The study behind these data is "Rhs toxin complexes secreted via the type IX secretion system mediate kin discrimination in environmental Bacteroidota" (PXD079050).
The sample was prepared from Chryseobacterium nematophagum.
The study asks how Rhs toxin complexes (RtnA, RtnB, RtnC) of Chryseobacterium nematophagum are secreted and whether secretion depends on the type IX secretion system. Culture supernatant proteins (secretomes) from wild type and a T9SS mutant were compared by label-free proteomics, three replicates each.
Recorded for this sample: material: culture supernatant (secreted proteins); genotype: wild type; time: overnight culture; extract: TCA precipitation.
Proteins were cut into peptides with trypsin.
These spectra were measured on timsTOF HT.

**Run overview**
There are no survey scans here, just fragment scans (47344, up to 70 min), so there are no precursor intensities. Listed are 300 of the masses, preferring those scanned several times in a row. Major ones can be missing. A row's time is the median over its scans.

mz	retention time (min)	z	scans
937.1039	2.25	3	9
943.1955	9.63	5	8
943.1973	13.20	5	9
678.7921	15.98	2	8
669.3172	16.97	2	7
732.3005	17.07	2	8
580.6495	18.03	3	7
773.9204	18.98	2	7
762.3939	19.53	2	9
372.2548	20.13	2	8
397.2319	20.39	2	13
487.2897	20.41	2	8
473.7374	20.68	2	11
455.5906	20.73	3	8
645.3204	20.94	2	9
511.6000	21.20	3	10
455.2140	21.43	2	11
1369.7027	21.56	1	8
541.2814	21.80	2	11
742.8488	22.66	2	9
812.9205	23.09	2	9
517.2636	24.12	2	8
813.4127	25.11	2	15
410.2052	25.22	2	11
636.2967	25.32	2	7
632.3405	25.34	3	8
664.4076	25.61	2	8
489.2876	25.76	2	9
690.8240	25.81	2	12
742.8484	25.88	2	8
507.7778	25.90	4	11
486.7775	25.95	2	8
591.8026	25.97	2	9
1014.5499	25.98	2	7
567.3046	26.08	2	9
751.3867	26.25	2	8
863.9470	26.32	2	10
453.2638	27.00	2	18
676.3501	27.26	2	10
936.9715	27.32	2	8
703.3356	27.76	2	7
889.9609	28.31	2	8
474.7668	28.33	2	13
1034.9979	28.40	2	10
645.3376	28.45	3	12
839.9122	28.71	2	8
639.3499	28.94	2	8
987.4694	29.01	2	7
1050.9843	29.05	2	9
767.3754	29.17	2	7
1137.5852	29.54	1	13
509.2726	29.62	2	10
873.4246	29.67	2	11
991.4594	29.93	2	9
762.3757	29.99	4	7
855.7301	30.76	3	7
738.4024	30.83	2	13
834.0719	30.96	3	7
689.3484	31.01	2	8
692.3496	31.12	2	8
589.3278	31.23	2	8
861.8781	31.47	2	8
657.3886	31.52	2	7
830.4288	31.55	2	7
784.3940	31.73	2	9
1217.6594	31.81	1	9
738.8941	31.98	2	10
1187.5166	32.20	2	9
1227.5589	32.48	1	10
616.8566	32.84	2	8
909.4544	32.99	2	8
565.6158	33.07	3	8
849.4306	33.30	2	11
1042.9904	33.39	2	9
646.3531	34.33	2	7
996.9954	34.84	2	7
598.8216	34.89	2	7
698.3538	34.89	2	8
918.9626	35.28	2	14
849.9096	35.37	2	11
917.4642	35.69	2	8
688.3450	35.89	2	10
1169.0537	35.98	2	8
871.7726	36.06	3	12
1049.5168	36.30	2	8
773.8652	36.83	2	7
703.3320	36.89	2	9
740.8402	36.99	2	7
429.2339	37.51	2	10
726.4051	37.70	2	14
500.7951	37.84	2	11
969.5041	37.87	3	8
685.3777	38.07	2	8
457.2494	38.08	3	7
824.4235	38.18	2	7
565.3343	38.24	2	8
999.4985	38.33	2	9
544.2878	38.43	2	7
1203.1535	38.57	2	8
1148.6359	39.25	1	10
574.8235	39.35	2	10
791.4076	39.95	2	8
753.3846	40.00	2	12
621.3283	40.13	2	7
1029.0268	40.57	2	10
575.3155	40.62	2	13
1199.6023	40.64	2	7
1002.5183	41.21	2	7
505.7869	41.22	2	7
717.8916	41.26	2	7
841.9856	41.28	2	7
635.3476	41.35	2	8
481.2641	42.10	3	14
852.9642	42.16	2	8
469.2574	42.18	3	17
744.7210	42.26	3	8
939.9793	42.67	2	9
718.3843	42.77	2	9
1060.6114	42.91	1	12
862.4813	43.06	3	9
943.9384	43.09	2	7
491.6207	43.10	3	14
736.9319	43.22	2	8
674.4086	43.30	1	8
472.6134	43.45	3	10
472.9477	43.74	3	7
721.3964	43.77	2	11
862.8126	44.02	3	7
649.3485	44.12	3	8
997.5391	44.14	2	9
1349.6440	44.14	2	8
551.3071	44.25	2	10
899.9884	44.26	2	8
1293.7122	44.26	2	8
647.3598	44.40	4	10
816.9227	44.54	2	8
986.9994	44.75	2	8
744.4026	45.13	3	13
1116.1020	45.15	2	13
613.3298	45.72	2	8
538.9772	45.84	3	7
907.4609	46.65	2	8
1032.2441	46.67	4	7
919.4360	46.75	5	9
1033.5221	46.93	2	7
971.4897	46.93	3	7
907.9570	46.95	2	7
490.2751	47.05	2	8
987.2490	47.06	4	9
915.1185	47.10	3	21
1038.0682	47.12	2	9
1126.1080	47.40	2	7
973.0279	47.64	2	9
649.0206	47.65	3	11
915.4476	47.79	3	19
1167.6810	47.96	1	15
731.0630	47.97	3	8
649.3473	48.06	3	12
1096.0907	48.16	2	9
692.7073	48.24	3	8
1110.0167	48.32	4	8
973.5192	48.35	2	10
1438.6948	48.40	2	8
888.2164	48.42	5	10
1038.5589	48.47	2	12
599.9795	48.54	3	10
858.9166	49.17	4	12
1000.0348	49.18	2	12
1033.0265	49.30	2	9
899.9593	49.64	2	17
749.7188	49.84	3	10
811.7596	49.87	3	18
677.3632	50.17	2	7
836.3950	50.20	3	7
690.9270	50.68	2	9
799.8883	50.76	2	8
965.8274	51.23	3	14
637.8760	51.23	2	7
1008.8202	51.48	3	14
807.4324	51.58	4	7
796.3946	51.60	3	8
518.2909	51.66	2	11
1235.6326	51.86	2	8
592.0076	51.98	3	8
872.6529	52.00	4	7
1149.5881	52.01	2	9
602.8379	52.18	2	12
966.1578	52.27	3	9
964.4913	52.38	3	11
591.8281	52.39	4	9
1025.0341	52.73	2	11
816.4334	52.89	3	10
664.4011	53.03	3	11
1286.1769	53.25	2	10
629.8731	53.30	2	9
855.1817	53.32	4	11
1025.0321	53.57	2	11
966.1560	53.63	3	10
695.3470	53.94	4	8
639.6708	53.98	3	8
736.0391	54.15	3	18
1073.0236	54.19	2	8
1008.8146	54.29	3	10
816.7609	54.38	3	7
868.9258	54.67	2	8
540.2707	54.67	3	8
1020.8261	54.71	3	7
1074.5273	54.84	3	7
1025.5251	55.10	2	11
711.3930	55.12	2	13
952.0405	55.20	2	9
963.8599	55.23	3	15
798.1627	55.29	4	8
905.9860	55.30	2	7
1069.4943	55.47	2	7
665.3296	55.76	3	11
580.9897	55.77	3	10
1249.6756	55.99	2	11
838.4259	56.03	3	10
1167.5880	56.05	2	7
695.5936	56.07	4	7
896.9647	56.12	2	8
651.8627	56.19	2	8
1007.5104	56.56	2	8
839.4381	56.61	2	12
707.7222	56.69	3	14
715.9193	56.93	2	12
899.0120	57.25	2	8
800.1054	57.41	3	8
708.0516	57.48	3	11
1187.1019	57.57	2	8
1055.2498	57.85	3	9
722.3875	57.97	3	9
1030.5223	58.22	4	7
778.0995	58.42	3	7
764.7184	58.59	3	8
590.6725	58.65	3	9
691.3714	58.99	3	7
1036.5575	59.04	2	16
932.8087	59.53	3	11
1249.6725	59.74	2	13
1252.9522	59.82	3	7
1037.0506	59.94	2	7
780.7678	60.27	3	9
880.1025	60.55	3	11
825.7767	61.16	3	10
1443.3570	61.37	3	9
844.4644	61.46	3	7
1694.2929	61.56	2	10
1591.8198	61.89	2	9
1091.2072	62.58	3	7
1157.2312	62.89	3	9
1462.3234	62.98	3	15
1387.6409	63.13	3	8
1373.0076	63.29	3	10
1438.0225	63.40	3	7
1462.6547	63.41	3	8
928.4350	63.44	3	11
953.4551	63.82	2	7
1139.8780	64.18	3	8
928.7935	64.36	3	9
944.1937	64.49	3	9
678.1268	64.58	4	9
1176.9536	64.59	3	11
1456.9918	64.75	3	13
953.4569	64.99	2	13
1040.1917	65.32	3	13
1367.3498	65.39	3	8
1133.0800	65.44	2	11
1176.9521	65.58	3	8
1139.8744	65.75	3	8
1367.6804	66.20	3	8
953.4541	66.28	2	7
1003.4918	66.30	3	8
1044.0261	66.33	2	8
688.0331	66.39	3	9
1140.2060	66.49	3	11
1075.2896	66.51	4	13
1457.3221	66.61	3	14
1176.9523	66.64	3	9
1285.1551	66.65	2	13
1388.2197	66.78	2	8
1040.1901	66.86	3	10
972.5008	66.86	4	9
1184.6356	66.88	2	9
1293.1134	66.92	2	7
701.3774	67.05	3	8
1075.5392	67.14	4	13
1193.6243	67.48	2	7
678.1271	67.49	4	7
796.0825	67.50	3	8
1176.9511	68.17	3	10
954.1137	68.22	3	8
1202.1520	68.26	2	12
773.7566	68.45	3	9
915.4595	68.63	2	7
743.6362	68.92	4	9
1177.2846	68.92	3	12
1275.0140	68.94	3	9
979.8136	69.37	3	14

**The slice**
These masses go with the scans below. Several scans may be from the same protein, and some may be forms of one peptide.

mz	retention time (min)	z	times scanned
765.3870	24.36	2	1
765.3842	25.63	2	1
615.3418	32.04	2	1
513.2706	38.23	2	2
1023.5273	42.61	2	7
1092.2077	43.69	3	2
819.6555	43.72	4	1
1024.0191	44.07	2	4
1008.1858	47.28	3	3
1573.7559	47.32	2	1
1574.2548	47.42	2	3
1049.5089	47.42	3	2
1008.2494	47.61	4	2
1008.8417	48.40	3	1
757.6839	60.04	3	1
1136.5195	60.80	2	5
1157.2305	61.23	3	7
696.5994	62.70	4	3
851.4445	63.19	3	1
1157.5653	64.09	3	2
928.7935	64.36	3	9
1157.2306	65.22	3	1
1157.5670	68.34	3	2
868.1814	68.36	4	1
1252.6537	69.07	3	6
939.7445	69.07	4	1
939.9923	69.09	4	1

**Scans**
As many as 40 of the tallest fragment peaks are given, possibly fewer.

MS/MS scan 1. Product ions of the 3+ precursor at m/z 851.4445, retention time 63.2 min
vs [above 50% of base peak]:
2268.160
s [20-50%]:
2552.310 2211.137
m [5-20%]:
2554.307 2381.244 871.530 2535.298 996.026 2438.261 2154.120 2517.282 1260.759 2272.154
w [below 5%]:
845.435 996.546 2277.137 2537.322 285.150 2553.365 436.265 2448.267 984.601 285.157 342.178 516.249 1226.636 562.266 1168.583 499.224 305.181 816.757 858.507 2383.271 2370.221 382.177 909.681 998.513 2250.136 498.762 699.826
Top candidate: NGIGGYC(+57.02)DNVLEYLLPDKLLGTK (secure)
Protein: GEVED domain-containing protein (D1632_15945, A0A3M7LAN5)
Peak identities: 285.16 b_3, 305.18 y_3, 342.18 b_4, 382.18 b_5-NH3, 436.27 y_8^2, 562.27 b_6, 845.44 precursor-H2O^3, 858.51 y_15^2, 871.53 y_8, 984.60 y_9, 996.03 y_17^2, 1260.76 y_11, 2154.12 y_18, 2211.14 y_19, 2250.14 y_20-H2O, 2268.16 y_20, 2381.24 y_21, 2438.26 y_22, 2552.31 precursor

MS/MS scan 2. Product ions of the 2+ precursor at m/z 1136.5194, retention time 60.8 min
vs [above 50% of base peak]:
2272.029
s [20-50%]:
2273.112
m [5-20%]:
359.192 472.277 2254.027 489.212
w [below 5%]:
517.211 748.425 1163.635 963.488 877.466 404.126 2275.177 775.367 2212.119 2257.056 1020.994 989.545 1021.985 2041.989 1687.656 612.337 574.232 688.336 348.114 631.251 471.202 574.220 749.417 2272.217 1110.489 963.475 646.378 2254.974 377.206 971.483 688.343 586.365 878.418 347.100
Top candidate: C(+57.02)AN(+0.98)GIGGYC(+57.02)DNVLEYLLPDK (secure)
Protein: GEVED domain-containing protein (D1632_15945, A0A3M7LAN5)
Peak identities: 347.10 b_3, 359.19 y_3, 404.13 b_4, 472.28 y_4, 489.21 a_5, 517.21 b_5, 574.23 b_6, 631.25 b_7, 748.43 y_6, 877.47 y_7, 878.42 y_15^2, 963.48 y_17^2, 1020.99 y_18^2, 1687.66 b_15, 2272.03 precursor

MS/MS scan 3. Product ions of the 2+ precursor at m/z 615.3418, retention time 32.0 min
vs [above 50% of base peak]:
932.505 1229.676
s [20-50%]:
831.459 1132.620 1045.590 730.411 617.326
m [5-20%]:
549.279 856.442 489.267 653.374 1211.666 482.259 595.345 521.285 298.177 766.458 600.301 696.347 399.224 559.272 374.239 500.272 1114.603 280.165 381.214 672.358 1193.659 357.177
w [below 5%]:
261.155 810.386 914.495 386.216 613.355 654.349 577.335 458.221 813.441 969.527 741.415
Top candidate: PSITTIQDINK (secure)
Protein: GEVED domain-containing protein (D1632_15945, A0A3M7LAN5)
Peak identities: 261.16 y_2, 280.17 b_3-H2O, 298.18 b_3, 357.18 internal IQD, 374.24 y_3, 381.21 b_4-H2O, 399.22 b_4, 458.22 internal TIQD, 482.26 b_5-H2O, 489.27 y_4, 500.27 b_5, 595.35 b_6-H2O, 600.30 y_5-NH3, 613.36 b_6, 617.33 y_5, 730.41 y_6, 741.42 b_7, 813.44 y_7-H2O, 831.46 y_7, 856.44 b_8, 914.50 y_8-H2O, 932.51 y_8, 969.53 b_9, 1045.59 y_9, 1114.60 y_10-H2O, 1132.62 y_10, 1229.68 precursor

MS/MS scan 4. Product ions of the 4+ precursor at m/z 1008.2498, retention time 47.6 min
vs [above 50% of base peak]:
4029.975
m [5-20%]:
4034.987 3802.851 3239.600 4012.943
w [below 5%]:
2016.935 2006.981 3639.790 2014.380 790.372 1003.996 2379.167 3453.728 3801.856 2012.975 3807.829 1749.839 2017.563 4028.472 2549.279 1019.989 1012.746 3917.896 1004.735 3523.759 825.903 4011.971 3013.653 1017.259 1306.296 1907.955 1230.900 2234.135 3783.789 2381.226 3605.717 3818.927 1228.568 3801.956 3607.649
Top candidate: INYDANVPTDHLAGPAFQIQITPPSTNKEGN(+0.98)AWTYGK (outside chance); alternatively INYDANVPTDHLAGPAFQIQITPPSTN(+0.98)KEGNAWTYGK (outside chance); alternatively INYDANVPTDHLAGPAFQ(+0.98)IQITPPSTNKEGNAWTYGK (outside chance)
The site of the modification is ambiguous.
Protein: GEVED domain-containing protein (D1632_15945, A0A3M7LAN5), if the peptide is right
Peak identities for the leading candidate: 790.37 b_7, 825.90 y_15^2, 1004.00 precursor-NH3^4, 1306.30 y_36^3, 2234.14 y_20, 2549.28 y_23, 3453.73 y_32, 3639.79 y_34, 3802.85 y_35, 4029.98 precursor

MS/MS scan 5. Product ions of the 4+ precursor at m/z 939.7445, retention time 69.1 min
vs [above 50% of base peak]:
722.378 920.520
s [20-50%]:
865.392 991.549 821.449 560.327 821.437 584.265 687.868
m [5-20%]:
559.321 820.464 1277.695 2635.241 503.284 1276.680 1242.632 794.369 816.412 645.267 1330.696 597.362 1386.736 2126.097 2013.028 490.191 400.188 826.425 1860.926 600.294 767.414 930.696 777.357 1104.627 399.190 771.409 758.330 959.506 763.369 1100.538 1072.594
Top candidate: YVELNSSAPVSILQEIYGTTATAQDIAVVYPSSLR (uncertain)
Protein: GEVED domain-containing protein (D1632_15945, A0A3M7LAN5), if the peptide is right
Peak identities: 559.32 y_5, 722.38 y_6, 821.45 y_7, 920.52 y_8, 991.55 y_9, 1104.63 y_10, 1242.63 b_12-H2O, 1330.70 y_12-NH3, 2013.03 y_19, 2126.10 y_20, 2635.24 b_25-NH3

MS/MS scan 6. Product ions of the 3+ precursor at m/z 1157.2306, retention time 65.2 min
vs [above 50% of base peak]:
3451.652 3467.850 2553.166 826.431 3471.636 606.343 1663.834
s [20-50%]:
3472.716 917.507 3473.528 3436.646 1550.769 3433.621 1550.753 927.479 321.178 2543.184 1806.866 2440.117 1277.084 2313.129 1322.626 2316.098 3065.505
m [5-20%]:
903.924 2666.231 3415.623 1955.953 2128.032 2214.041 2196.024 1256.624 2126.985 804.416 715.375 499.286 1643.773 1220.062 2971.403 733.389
Top candidate: AGVTVASFALNGGQNYIYENGSTDLTGYSVVSSK (probable)
Protein: GEVED domain-containing protein (D1632_15945, A0A3M7LAN5)
Peak identities: 321.18 y_3, 499.29 b_6, 606.34 y_6, 715.38 b_8-H2O, 733.39 b_8, 804.42 b_9, 826.43 y_8, 903.92 y_17^2, 917.51 b_10, 927.48 y_9, 1220.06 y_23^2, 1256.62 y_12, 1277.08 y_24^2, 1550.75 b_16, 1643.77 y_16, 1663.83 b_17, 1806.87 y_17, 1955.95 b_19, 2126.99 b_21, 2196.02 b_22-H2O, 2214.04 b_22, 2543.18 b_25, 2553.17 y_24, 2666.23 y_25, 2971.40 y_28

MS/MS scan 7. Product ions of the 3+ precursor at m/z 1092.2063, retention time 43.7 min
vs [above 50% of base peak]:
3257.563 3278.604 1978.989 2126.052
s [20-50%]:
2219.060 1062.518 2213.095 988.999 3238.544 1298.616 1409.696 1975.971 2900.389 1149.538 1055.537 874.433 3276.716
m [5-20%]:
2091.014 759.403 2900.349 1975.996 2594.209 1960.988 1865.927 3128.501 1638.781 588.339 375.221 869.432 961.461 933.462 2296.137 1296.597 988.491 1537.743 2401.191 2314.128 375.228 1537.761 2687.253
Top candidate: KYTISSYNVGADPANGVQIFSTSDGNNVEVK (secure)
Protein: GEVED domain-containing protein (D1632_15945, A0A3M7LAN5)
Peak identities: 375.22 y_3, 588.34 y_5, 759.40 y_7, 869.43 b_17^2, 874.43 y_8, 933.46 b_18^2, 961.46 y_9, 988.49 y_19^2, 1062.52 y_10, 1149.54 y_11, 1296.60 y_12, 1409.70 y_13, 1537.74 y_14, 1638.78 b_16, 1865.93 b_18, 1960.99 b_19-H2O, 1975.97 y_19, 1978.99 b_19, 2091.01 y_20, 2126.05 b_20, 2213.10 b_21, 2219.06 y_22, 2296.14 b_22-H2O, 2314.13 b_22, 2401.19 b_23, 2687.25 b_26, 2900.39 b_28, 3128.50 b_30

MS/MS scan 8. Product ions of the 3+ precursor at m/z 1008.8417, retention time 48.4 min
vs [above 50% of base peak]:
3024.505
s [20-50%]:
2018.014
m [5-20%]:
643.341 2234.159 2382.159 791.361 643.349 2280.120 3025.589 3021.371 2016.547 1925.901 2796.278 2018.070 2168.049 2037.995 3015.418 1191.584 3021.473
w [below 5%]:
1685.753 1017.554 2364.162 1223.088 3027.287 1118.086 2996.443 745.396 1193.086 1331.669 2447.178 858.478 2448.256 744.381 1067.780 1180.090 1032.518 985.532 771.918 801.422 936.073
Top candidate: INYDAN(+0.98)VPTDHLAGPAFQ(+0.98)IQITPPSTNK (outside chance); alternatively IN(+0.98)YDANVPTDHLAGPAFQ(+0.98)IQITPPSTNK (outside chance); alternatively INYDAN(+0.98)VPTDHLAGPAFQIQ(+0.98)ITPPSTNK (outside chance); alternatively IN(+0.98)YDANVPTDHLAGPAFQIQ(+0.98)ITPPSTNK (outside chance)
The site of the modification is ambiguous.
Protein: GEVED domain-containing protein (D1632_15945, A0A3M7LAN5), if the peptide is right
Peak identities for the leading candidate: 643.34 y_6, 744.38 y_7, 771.92 y_14^2, 791.36 b_7, 985.53 y_9, 1191.58 b_22^2, 2018.01 y_19-H2O, 2168.05 b_20, 2234.16 y_21, 2364.16 b_22-H2O, 2382.16 b_22, 2448.26 y_23, 3024.51 precursor

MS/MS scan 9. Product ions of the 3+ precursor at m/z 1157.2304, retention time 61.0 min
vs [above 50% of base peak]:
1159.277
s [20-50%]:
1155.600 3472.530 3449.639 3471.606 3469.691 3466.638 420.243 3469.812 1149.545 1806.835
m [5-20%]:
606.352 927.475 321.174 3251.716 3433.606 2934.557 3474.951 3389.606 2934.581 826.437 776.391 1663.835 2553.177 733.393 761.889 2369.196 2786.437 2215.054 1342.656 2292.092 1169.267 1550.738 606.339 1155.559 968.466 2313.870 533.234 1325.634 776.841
Same precursor as scan 6, but 4 min earlier. Shared peaks include that scan's b_16, b_17, y_3, y_6, y_8, y_9, y_17 and y_24.
Top candidate: AGVTVASFALNGGQNYIYENGSTDLTGYSVVSSK (probable)
Protein: GEVED domain-containing protein (D1632_15945, A0A3M7LAN5)
Peak identities: 321.17 y_3, 420.24 y_4, 606.34 y_6, 733.39 b_8, 826.44 y_8, 927.48 y_9, 1155.60 y_11, 1325.63 y_13-H2O, 1550.74 b_16, 1663.84 b_17, 1806.84 y_17, 2553.18 y_24

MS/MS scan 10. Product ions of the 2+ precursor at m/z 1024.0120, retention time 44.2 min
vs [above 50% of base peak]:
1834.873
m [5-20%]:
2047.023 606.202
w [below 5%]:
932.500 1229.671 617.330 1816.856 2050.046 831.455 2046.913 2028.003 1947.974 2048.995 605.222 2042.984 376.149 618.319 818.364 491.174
Relative to scan 3, this peptide measures about 817.34 Da heavier. Recurring here: scan 3's y_5, y_7 and y_8.
Top candidate: VIPYN(+0.98)DDPSITTIQDINK (probable)
Protein: GEVED domain-containing protein (D1632_15945, A0A3M7LAN5)
Peak identities: 376.15 internal PYN(+0.98), 491.17 internal PYN(+0.98)D, 606.20 internal PYN(+0.98)DD, 617.33 y_5, 818.36 b_7, 831.46 y_7, 932.50 y_8, 1229.67 y_11, 1816.86 y_16-H2O, 1834.87 y_16, 1947.97 y_17, 2047.02 precursor

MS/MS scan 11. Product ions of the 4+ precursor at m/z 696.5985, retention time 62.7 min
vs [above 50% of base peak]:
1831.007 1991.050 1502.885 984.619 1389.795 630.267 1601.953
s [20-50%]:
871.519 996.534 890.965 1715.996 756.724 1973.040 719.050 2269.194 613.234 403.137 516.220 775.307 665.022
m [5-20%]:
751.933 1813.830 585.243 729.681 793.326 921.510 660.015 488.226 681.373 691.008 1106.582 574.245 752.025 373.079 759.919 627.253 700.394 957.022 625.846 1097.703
Relative to scan 1, the neutral mass is about 231.05 Da heavier. Recurring here: scan 1's y_8 and y_9. Shifted by that mass: scan 1's b_3 to 516.22 (b_5 here), b_6 to 793.33 (b_8 here).
Top candidate: C(+57.02)ANGIGGYC(+57.02)DNVLEYLLPDKLLGTK (secure)
Protein: GEVED domain-containing protein (D1632_15945, A0A3M7LAN5)
Peak identities: 403.14 b_4, 488.23 a_5, 516.22 b_5, 613.23 b_7-NH3, 630.27 b_7, 751.93 y_13^2, 756.72 y_20^3, 775.31 b_8-H2O, 793.33 b_8, 871.52 y_8, 984.62 y_9, 1097.70 y_10, 1389.80 y_12, 1502.89 y_13, 1601.95 y_14, 1716.00 y_15, 1831.01 y_16, 1973.04 y_17-H2O, 1991.05 y_17

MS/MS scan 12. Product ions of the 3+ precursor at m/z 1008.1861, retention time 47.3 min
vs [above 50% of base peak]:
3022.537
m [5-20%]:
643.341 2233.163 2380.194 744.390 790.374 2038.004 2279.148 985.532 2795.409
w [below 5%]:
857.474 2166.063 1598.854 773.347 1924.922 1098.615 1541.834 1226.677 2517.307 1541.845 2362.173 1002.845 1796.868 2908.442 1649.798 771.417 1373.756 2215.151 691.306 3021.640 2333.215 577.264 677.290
Top candidate: INYDANVPTDHLAGPAFQIQITPPSTNK (secure)
Protein: GEVED domain-containing protein (D1632_15945, A0A3M7LAN5)
Peak identities: 577.26 b_5, 643.34 y_6, 691.31 b_6, 744.39 y_7, 771.42 y_14^2, 773.35 b_7-NH3, 790.37 b_7, 857.47 y_8, 985.53 y_9, 1098.62 y_10, 1226.68 y_11, 1541.83 y_14, 1598.85 y_15, 1649.80 b_16, 1796.87 b_17, 1924.92 b_18, 2038.00 b_19, 2166.06 b_20, 2215.15 y_21-H2O, 2233.16 y_21, 2279.15 b_21, 2362.17 b_22-H2O, 2380.19 b_22, 2517.31 y_24, 2795.41 y_26, 3022.54 precursor

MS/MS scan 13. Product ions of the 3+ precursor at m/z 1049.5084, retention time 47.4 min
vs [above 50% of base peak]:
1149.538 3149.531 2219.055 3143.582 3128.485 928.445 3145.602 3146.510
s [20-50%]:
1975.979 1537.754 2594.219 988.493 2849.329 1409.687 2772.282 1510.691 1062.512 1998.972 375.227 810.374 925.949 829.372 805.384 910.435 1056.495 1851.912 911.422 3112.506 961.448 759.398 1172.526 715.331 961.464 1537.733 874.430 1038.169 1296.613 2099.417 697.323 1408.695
Compared with scan 7, the neutral mass is about 128.09 Da lighter. Recurring here: scan 7's y_10, y_11, y_12, y_13, y_14, y_19, y_19^2 and y_22. Shifted by that mass: that scan's b_16 to 1510.69 (b_15 here), b_28 to 2772.28 (b_27 here).
Top candidate: YTISSYNVGADPANGVQIFSTSDGNNVEVK (secure)
Protein: GEVED domain-containing protein (D1632_15945, A0A3M7LAN5)
Peak identities: 375.23 y_3, 697.32 b_6-H2O, 715.33 b_6, 759.40 y_7, 829.37 b_7, 874.43 y_8, 910.44 b_8-H2O, 911.42 b_8-NH3, 928.45 b_8, 961.46 y_9, 988.49 y_19^2, 1056.50 b_10, 1062.51 y_10, 1149.54 y_11, 1296.61 y_12, 1409.69 y_13, 1510.69 b_15, 1537.75 y_14, 1975.98 y_19, 2219.06 y_22, 2772.28 b_27, 3146.51 precursor

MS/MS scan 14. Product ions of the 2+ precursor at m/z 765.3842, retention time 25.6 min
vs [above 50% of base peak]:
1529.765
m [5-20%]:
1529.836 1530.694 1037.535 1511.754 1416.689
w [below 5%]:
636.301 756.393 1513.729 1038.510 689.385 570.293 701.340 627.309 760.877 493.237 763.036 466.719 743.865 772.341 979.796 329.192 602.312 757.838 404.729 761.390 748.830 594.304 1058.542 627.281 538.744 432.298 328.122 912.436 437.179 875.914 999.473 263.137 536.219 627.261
Top candidate: IYN(+0.98)TPNHAN(+0.98)ATAIK (outside chance)
Protein: GEVED domain-containing protein (D1632_15945, A0A3M7LAN5), if the peptide is right
Peak identities: 404.73 y_8-H2O^2, 493.24 b_4, 627.28 b_12-NH3^2, 627.31 y_12^2, 689.39 y_7, 756.39 precursor-H2O^2, 912.44 b_8, 1037.54 y_10, 1416.69 y_13, 1529.77 precursor

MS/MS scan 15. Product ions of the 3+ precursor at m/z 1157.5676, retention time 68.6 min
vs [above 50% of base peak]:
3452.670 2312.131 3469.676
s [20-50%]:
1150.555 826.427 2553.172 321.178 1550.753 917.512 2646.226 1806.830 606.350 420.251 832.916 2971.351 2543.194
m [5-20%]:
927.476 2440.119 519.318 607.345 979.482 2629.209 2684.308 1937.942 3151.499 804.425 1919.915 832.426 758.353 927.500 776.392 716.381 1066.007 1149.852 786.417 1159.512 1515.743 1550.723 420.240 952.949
Top candidate: AGVTVASFALNGGQNYIYENGSTDLTGYSVVSSK selected as M+1 (favoured); alternatively AGVTVASFALNGGQNYIYEN(+0.98)GSTDLTGYSVVSSK (outside chance)
The extra dalton could be deamidation or an isotope peak.
Protein: GEVED domain-containing protein (D1632_15945, A0A3M7LAN5)
Peak identities for the leading candidate: 321.18 y_3, 420.25 y_4, 519.32 y_5, 606.35 y_6, 786.42 b_9-H2O, 804.43 b_9, 826.43 y_8, 917.51 b_10, 927.48 y_9, 1550.75 b_16, 1806.83 y_17, 1919.92 y_18, 1937.94 b_19-H2O, 2543.19 b_25, 2553.17 y_24, 2971.35 y_28, 3469.68 precursor

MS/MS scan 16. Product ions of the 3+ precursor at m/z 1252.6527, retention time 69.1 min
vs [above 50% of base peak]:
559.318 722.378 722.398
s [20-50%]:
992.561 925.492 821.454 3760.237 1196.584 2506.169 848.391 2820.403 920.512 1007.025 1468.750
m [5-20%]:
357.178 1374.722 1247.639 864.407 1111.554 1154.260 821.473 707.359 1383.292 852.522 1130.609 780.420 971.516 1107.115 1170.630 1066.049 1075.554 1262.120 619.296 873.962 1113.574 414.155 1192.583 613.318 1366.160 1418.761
Top candidate: YVELNSSAPVSILQEIYGTTATAQDIAVVYPSSLR (uncertain)
Protein: GEVED domain-containing protein (D1632_15945, A0A3M7LAN5), if the peptide is right
Peak identities: 357.18 internal ELN, 559.32 y_5, 722.38 y_6, 821.45 y_7, 864.41 b_8, 920.51 y_8, 925.49 y_18^2, 1007.03 y_19^2, 1418.76 y_13

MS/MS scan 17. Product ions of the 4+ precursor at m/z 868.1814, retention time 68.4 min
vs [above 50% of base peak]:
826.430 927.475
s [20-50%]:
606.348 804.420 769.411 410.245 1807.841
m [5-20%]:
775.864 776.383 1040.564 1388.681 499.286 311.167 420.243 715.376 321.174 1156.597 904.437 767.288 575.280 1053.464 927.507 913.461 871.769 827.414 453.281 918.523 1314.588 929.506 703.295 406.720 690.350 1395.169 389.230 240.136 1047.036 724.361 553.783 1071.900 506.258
Same neutral mass as scan 6, in a different charge state, but 3 min later. Shared peaks include scan 6's b_6, b_9, y_3, y_6, y_8 and y_9.
Top candidate: AGVTVASFALNGGQNYIYENGSTDLTGYSVVSSK (probable)
Protein: GEVED domain-containing protein (D1632_15945, A0A3M7LAN5)
Peak identities: 311.17 b_4-H2O, 321.17 y_3, 410.25 b_5-H2O, 420.24 y_4, 499.29 b_6, 606.35 y_6, 715.38 b_8-H2O, 769.41 y_7, 804.42 b_9, 826.43 y_8, 927.48 y_9, 1040.56 y_10

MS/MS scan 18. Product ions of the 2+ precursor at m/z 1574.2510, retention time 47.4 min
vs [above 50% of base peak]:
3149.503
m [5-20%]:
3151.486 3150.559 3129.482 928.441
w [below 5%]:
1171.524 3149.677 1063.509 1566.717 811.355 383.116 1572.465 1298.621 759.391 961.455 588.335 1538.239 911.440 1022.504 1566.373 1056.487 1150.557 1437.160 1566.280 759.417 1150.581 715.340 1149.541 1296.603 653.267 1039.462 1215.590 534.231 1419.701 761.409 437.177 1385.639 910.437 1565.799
Compared with scan 13, the neutral mass is about 0.98 Da heavier. Shared peaks include scan 13's b_6, b_8, b_10, y_7, y_9, y_11 and y_12.
Top candidate: YTISSYNVGADPAN(+0.98)GVQIFSTSDGNNVEVK (uncertain); alternatively YTISSYNVGADPANGVQ(+0.98)IFSTSDGNNVEVK (outside chance); alternatively YTISSYNVGADPANGVQIFSTSDGNNVEVK selected as M+1 (outside chance)
Protein: GEVED domain-containing protein (D1632_15945, A0A3M7LAN5), if the peptide is right
Peak identities for the leading candidate: 588.34 y_5, 715.34 b_6, 759.39 y_7, 811.36 b_7-H2O, 910.44 b_8-H2O, 928.44 b_8, 961.46 y_9, 1039.46 b_10-NH3, 1056.49 b_10, 1149.54 y_11, 1171.52 b_11, 1296.60 y_12, 1298.62 y_25^2, 1385.64 y_27^2

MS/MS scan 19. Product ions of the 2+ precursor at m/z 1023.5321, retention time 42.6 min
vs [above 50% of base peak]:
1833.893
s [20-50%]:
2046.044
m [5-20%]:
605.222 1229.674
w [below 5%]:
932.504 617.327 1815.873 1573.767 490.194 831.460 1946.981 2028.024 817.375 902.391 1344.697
Compared with scan 10, this peptide measures about 0.96 Da lighter. Recurring here: that scan's y_5, y_7, y_8 and y_11. Shifted by that mass: scan 10's y_16 to 1833.89, y_17 to 1946.98.
Top candidate: VIPYNDDPSITTIQDINK (probable)
Protein: GEVED domain-containing protein (D1632_15945, A0A3M7LAN5)
Peak identities: 490.19 internal PYND, 605.22 internal PYNDD, 617.33 y_5, 817.38 b_7, 831.46 y_7, 932.50 y_8, 1229.67 y_11, 1344.70 y_12, 1573.77 y_14, 1815.87 y_16-H2O, 1833.89 y_16, 1946.98 y_17, 2046.04 precursor

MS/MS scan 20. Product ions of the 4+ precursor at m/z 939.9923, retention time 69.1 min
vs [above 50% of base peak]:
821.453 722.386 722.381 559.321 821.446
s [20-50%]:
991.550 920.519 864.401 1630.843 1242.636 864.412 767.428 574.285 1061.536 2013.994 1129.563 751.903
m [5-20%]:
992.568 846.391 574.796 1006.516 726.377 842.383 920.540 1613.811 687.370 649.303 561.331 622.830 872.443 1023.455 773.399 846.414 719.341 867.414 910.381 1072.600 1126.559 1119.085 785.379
Top candidate: YVELNSSAPVSILQEIYGTTATAQDIAVVYPSSLR selected as M+1 (uncertain)
Protein: GEVED domain-containing protein (D1632_15945, A0A3M7LAN5), if the peptide is right
Peak identities: 559.32 y_5, 722.38 y_6, 751.90 y_14-NH3^2, 821.45 y_7, 846.39 b_8-H2O, 864.41 b_8, 920.52 y_8, 991.55 y_9, 1119.09 y_21-H2O^2, 1129.56 b_11-H2O, 1242.64 b_12-H2O, 1613.81 b_15-NH3, 1630.84 b_15

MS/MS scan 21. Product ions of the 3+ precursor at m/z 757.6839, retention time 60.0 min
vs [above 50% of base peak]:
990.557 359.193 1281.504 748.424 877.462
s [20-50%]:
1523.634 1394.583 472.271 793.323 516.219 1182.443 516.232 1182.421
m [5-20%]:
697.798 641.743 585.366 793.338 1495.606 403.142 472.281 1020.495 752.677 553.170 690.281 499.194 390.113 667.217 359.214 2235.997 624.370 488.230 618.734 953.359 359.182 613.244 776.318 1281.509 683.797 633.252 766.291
Relative to scan 2, the neutral mass is about 0.99 Da lighter. The peaks in common include scan 2's y_3, y_4, y_6 and y_7. Shifted by that mass, divided by the ion's charge: scan 2's b_4 to 403.14, b_5 to 516.22, y_18^2 to 1020.50.
Top candidate: C(+57.02)ANGIGGYC(+57.02)DNVLEYLLPDK (secure)
Protein: GEVED domain-containing protein (D1632_15945, A0A3M7LAN5)
Peak identities: 359.19 y_3, 403.14 b_4, 472.28 y_4, 488.23 a_5, 499.19 b_5-NH3, 516.22 b_5, 553.17 internal YC(+57.02)DN, 585.37 y_5, 613.24 b_7-NH3, 748.42 y_6, 776.32 b_8-NH3, 793.32 b_8, 877.46 y_7, 953.36 b_9, 990.56 y_8, 1020.50 y_18^2, 1182.42 b_11, 1281.50 b_12, 1394.58 b_13, 1523.63 b_14

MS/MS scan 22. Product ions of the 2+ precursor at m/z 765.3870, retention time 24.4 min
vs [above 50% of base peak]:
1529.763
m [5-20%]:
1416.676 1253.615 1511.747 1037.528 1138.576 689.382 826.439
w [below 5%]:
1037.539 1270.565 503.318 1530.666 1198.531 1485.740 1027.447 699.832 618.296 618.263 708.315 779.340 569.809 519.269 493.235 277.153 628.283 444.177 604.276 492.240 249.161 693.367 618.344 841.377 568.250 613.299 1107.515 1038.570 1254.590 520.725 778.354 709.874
Top candidate: IYN(+0.98)TPNHAN(+0.98)ATAIK (secure)
Protein: GEVED domain-containing protein (D1632_15945, A0A3M7LAN5)
Peak identities: 249.16 a_2, 277.15 b_2, 493.24 b_4, 503.32 y_5, 519.27 y_10^2, 618.30 y_12-H2O^2, 618.34 y_6, 689.38 y_7, 699.83 y_13-H2O^2, 826.44 y_8, 841.38 b_7, 1027.45 b_9, 1037.54 y_10, 1138.58 y_11, 1253.62 y_12, 1270.57 b_12, 1416.68 y_13, 1529.76 precursor

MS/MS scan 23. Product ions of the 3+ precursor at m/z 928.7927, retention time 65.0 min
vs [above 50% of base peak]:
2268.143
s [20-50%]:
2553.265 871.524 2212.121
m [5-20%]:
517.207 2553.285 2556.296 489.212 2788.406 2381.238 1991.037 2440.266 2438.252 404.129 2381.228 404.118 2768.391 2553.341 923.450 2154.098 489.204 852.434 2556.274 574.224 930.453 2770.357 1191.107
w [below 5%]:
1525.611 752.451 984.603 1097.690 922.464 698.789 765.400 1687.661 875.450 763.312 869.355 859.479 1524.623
Compared with scan 11, this peptide measures about 0.99 Da heavier. The peaks in common include that scan's y_8, y_9, y_10 and y_17. Shifted by that mass: that scan's b_4 to 404.13, b_5 to 517.21.
Top candidate: C(+57.02)AN(+0.98)GIGGYC(+57.02)DNVLEYLLPDKLLGTK (probable)
Protein: GEVED domain-containing protein (D1632_15945, A0A3M7LAN5)
Peak identities: 404.13 b_4, 489.21 a_5, 517.21 b_5, 574.22 b_6, 871.52 y_8, 984.60 y_9, 1097.69 y_10, 1191.11 y_21^2, 1524.62 b_14, 1687.66 b_15, 1991.04 y_17, 2154.10 y_18, 2268.14 y_20, 2381.24 y_21, 2438.25 y_22, 2553.29 y_23

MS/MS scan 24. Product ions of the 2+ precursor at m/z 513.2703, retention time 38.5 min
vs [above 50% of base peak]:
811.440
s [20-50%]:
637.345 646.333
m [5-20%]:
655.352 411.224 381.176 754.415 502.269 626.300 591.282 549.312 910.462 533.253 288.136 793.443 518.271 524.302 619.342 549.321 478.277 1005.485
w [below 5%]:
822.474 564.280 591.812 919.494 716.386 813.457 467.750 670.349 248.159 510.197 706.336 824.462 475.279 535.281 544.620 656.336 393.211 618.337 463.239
Top candidate: DVGVMIYTK (secure)
Protein: GEVED domain-containing protein (D1632_15945, A0A3M7LAN5)
Peak identities: 248.16 y_2, 288.14 internal GVM, 393.21 y_3-H2O, 411.22 y_3, 524.30 y_4, 637.35 y_5-H2O, 655.35 y_5, 754.42 y_6, 793.44 y_7-H2O, 811.44 y_7

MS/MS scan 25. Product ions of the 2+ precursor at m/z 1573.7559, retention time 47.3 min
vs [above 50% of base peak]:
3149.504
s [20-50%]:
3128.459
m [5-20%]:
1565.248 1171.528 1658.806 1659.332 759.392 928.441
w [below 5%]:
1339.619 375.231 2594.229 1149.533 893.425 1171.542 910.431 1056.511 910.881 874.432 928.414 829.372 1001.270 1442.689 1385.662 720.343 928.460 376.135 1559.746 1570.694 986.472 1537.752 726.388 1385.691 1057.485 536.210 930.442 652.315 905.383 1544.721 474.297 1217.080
Same neutral mass as scan 13, at another charge and at about the same time. Shared peaks include scan 13's b_7, b_8, b_10, y_3, y_7, y_8, y_11 and y_14.
Top candidate: YTISSYNVGADPANGVQIFSTSDGNNVEVK (probable)
Protein: GEVED domain-containing protein (D1632_15945, A0A3M7LAN5)
Peak identities: 375.23 y_3, 474.30 y_4, 759.39 y_7, 829.37 b_7, 874.43 y_8, 910.43 b_8-H2O, 928.44 b_8, 1056.51 b_10, 1149.53 y_11, 1171.53 b_11, 1339.62 b_13, 1537.75 y_14, 1565.25 precursor-NH3^2

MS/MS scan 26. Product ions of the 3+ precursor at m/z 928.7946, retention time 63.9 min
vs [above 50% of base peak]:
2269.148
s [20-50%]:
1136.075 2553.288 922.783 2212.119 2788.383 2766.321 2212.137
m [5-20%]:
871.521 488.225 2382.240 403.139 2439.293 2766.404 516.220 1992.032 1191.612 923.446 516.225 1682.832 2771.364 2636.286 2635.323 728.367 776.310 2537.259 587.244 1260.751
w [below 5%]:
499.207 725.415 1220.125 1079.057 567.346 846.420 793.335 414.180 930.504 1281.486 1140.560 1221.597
Against scan 11, this peptide measures about 1.00 Da heavier. The peaks in common include scan 11's b_4, b_5, b_8 and y_8. Moved by the same mass: that scan's y_17 to 1992.03.
Top candidate: C(+57.02)ANGIGGYC(+57.02)DN(+0.98)VLEYLLPDKLLGTK (favoured)
Protein: GEVED domain-containing protein (D1632_15945, A0A3M7LAN5), if the peptide is right
Peak identities: 403.14 b_4, 488.23 a_5, 516.23 b_5, 567.35 internal PDKLL, 776.31 b_8-NH3, 793.34 b_8, 871.52 y_8, 922.78 precursor-H2O^3, 1191.61 y_21^2, 1220.13 y_22^2, 1260.75 y_11, 1992.03 y_17, 2212.12 y_19, 2269.15 y_20, 2382.24 y_21, 2553.29 y_23

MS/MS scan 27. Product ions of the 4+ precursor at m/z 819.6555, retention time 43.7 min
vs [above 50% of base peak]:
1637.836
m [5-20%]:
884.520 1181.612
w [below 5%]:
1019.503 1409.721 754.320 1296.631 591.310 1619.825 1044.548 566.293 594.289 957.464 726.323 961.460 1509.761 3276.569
Top candidate: KYTISSYNVGADPANGVQIFSTSDGNNVEVK selected as M+1 (uncertain); alternatively KYTISSYNVGADPAN(+0.98)GVQIFSTSDGNNVEVK (outside chance)
The extra dalton could be deamidation or an isotope peak.
Protein: GEVED domain-containing protein (D1632_15945, A0A3M7LAN5), if the peptide is right
Peak identities for the leading candidate: 957.46 b_8, 961.46 y_9, 1296.63 y_12

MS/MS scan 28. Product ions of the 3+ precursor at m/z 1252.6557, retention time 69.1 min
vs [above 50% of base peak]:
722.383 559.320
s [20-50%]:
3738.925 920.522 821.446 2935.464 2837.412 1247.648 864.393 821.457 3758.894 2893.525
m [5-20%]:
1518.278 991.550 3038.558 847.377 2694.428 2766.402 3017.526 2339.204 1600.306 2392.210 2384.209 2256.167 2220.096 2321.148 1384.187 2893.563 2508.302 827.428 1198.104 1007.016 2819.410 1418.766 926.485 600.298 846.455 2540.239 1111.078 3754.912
Top candidate: YVELNSSAPVSILQEIYGTTATAQDIAVVYPSSLR (probable)
Protein: GEVED domain-containing protein (D1632_15945, A0A3M7LAN5)
Peak identities: 559.32 y_5, 722.38 y_6, 821.46 y_7, 846.46 y_16^2, 847.38 b_8-NH3, 920.52 y_8, 991.55 y_9, 1007.02 y_19^2, 1418.77 y_13, 2220.10 b_21-NH3, 2321.15 b_22-NH3, 2392.21 b_23-NH3, 2819.41 b_27-NH3, 2935.46 b_28, 3017.53 b_29-NH3

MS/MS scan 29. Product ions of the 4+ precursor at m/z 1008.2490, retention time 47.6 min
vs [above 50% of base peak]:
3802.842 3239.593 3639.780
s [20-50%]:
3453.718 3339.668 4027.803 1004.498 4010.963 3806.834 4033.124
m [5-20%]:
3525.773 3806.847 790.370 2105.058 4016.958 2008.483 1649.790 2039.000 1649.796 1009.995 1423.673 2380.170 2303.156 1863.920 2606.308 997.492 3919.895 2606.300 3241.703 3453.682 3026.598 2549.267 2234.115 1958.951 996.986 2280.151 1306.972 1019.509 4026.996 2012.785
Against scan 12, this peptide measures about 1007.43 Da heavier. Shared peaks include that scan's b_7 and b_16. Moved by the same mass: that scan's y_11 to 2234.12 (y_20 here), y_14 to 2549.27 (y_23 here), y_15 to 2606.30 (y_24 here), y_26 to 3802.84 (y_35 here).
Top candidate: INYDANVPTDHLAGPAFQIQ(+0.98)ITPPSTNKEGNAWTYGK (favoured)
Protein: GEVED domain-containing protein (D1632_15945, A0A3M7LAN5), if the peptide is right
Peak identities: 790.37 b_7, 996.99 y_18^2, 997.49 y_18^2 M+1, 1019.51 b_19^2, 1649.79 b_16, 1863.92 y_17, 1958.95 y_36^2, 2234.12 y_20, 2280.15 b_21, 2549.27 y_23, 2606.30 y_24, 3339.67 y_31, 3453.72 y_32, 3639.78 y_34, 3802.84 y_35

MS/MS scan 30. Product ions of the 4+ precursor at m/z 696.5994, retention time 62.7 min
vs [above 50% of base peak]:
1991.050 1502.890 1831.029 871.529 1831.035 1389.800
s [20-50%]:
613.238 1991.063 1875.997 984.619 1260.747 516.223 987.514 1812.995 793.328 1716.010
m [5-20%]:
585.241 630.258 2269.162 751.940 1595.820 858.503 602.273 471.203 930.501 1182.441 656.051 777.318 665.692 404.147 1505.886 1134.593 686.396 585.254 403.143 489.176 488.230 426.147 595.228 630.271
Same precursor as scan 11 and at about the same time. Recurring here: that scan's y_8, y_9, y_12, y_13, y_13^2, y_15, y_16 and y_17.
Top candidate: C(+57.02)ANGIGGYC(+57.02)DNVLEYLLPDKLLGTK (secure)
Protein: GEVED domain-containing protein (D1632_15945, A0A3M7LAN5)
Peak identities: 403.14 b_4, 488.23 a_5, 489.18 internal C(+57.02)DNV, 516.22 b_5, 602.27 a_7, 613.24 b_7-NH3, 630.27 b_7, 686.40 y_12-H2O^2, 751.94 y_13^2, 793.33 b_8, 858.50 y_15^2, 871.53 y_8, 984.62 y_9, 987.51 y_17-NH3^2, 1134.59 y_20^2, 1182.44 b_11, 1260.75 y_11, 1389.80 y_12, 1502.89 y_13, 1716.01 y_15, 1813.00 y_16-H2O, 1831.03 y_16, 1991.05 y_17

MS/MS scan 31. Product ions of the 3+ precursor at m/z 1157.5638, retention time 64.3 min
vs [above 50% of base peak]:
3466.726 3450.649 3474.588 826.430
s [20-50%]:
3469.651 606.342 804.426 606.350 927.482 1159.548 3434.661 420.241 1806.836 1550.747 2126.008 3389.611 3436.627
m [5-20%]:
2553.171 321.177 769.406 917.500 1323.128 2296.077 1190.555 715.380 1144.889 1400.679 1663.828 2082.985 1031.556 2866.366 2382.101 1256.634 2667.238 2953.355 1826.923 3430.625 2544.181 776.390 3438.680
Top candidate: AGVTVASFALNGGQNYIYENGSTDLTGYSVVSSK selected as M+1 (probable)
Protein: GEVED domain-containing protein (D1632_15945, A0A3M7LAN5)
Peak identities: 321.18 y_3, 420.24 y_4, 606.34 y_6, 715.38 b_8-H2O, 769.41 y_7, 804.43 b_9, 826.43 y_8, 917.50 b_10, 927.48 y_9, 1031.56 b_11, 1256.63 y_12, 1400.68 y_14, 1550.75 b_16, 1663.83 b_17, 1806.84 y_17, 1826.92 b_18, 2082.99 y_19, 2382.10 y_22, 2553.17 y_24, 2866.37 y_27-H2O, 2953.36 y_28-H2O, 3469.65 precursor

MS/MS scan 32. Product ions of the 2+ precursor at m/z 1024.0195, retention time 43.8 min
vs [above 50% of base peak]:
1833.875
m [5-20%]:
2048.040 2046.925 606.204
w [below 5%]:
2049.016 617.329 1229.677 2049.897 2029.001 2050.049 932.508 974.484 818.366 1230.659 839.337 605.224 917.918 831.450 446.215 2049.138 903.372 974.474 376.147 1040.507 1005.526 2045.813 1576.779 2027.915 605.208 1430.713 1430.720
The same precursor as scan 10 and at about the same time. Recurring here: scan 10's b_7, y_5, y_7, y_8 and y_11.
Top candidate: VIPYN(+0.98)DDPSITTIQDINK (favoured)
Protein: GEVED domain-containing protein (D1632_15945, A0A3M7LAN5), if the peptide is right
Peak identities: 617.33 y_5, 818.37 b_7, 831.45 y_7, 932.51 y_8, 974.48 y_17^2, 1229.68 y_11, 1430.71 b_13

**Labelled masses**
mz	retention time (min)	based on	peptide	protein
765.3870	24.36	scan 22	IYN(+0.98)TPNHAN(+0.98)ATAIK	GEVED domain-containing protein (A0A3M7LAN5)
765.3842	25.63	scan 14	IYN(+0.98)TPNHAN(+0.98)ATAIK (only a guess)	GEVED domain-containing protein (A0A3M7LAN5), if the peptide is right
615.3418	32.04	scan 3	PSITTIQDINK	GEVED domain-containing protein (A0A3M7LAN5)
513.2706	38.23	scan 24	DVGVMIYTK	GEVED domain-containing protein (A0A3M7LAN5)
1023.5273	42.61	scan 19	VIPYNDDPSITTIQDINK	GEVED domain-containing protein (A0A3M7LAN5)
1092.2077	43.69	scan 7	KYTISSYNVGADPANGVQIFSTSDGNNVEVK	GEVED domain-containing protein (A0A3M7LAN5)
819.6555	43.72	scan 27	KYTISSYNVGADPANGVQIFSTSDGNNVEVK selected as M+1 (only a guess)	GEVED domain-containing protein (A0A3M7LAN5), if the peptide is right
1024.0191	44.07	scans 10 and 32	VIPYN(+0.98)DDPSITTIQDINK	GEVED domain-containing protein (A0A3M7LAN5)
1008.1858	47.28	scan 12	INYDANVPTDHLAGPAFQIQITPPSTNK	GEVED domain-containing protein (A0A3M7LAN5)
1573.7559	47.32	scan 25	YTISSYNVGADPANGVQIFSTSDGNNVEVK	GEVED domain-containing protein (A0A3M7LAN5)
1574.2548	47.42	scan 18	YTISSYNVGADPAN(+0.98)GVQIFSTSDGNNVEVK (uncertain)	GEVED domain-containing protein (A0A3M7LAN5), if the peptide is right
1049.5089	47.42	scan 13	YTISSYNVGADPANGVQIFSTSDGNNVEVK	GEVED domain-containing protein (A0A3M7LAN5)
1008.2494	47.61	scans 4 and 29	INYDANVPTDHLAGPAFQIQ(+0.98)ITPPSTNKEGNAWTYGK (uncertain)	GEVED domain-containing protein (A0A3M7LAN5), if the peptide is right
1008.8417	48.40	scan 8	INYDAN(+0.98)VPTDHLAGPAFQ(+0.98)IQITPPSTNK (only a guess)	GEVED domain-containing protein (A0A3M7LAN5), if the peptide is right
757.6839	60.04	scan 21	C(+57.02)ANGIGGYC(+57.02)DNVLEYLLPDK	GEVED domain-containing protein (A0A3M7LAN5)
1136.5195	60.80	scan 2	C(+57.02)AN(+0.98)GIGGYC(+57.02)DNVLEYLLPDK	GEVED domain-containing protein (A0A3M7LAN5)
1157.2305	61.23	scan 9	AGVTVASFALNGGQNYIYENGSTDLTGYSVVSSK	GEVED domain-containing protein (A0A3M7LAN5)
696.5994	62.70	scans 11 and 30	C(+57.02)ANGIGGYC(+57.02)DNVLEYLLPDKLLGTK	GEVED domain-containing protein (A0A3M7LAN5)
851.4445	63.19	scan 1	NGIGGYC(+57.02)DNVLEYLLPDKLLGTK	GEVED domain-containing protein (A0A3M7LAN5)
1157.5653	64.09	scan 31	AGVTVASFALNGGQNYIYENGSTDLTGYSVVSSK selected as M+1	GEVED domain-containing protein (A0A3M7LAN5)
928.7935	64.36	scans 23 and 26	C(+57.02)AN(+0.98)GIGGYC(+57.02)DNVLEYLLPDKLLGTK	GEVED domain-containing protein (A0A3M7LAN5)
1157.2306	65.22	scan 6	AGVTVASFALNGGQNYIYENGSTDLTGYSVVSSK	GEVED domain-containing protein (A0A3M7LAN5)
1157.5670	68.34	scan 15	AGVTVASFALNGGQNYIYENGSTDLTGYSVVSSK selected as M+1 (uncertain)	GEVED domain-containing protein (A0A3M7LAN5)
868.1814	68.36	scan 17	AGVTVASFALNGGQNYIYENGSTDLTGYSVVSSK	GEVED domain-containing protein (A0A3M7LAN5)
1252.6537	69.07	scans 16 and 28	YVELNSSAPVSILQEIYGTTATAQDIAVVYPSSLR	GEVED domain-containing protein (A0A3M7LAN5)
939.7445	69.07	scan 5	YVELNSSAPVSILQEIYGTTATAQDIAVVYPSSLR (uncertain)	GEVED domain-containing protein (A0A3M7LAN5), if the peptide is right
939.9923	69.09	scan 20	YVELNSSAPVSILQEIYGTTATAQDIAVVYPSSLR selected as M+1 (uncertain)	GEVED domain-containing protein (A0A3M7LAN5), if the peptide is right

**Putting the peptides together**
- Scans 1, 2, 3, 6, 7, 9, 10, 11, 12, 13, 15, 17, 19, 21, 22, 23, 24, 25, 28, 30 and 31: 12 peptides of GEVED domain-containing protein (D1632_15945, A0A3M7LAN5). These scans cover residues 1683-1696, 1751-1785, 1788-1818, 1821-1888, 1951-1968 and 2226-2253 of its 3014 residues. Scans 4, 5, 8, 14, 16, 18, 20, 26, 27, 29 and 32 may belong here too.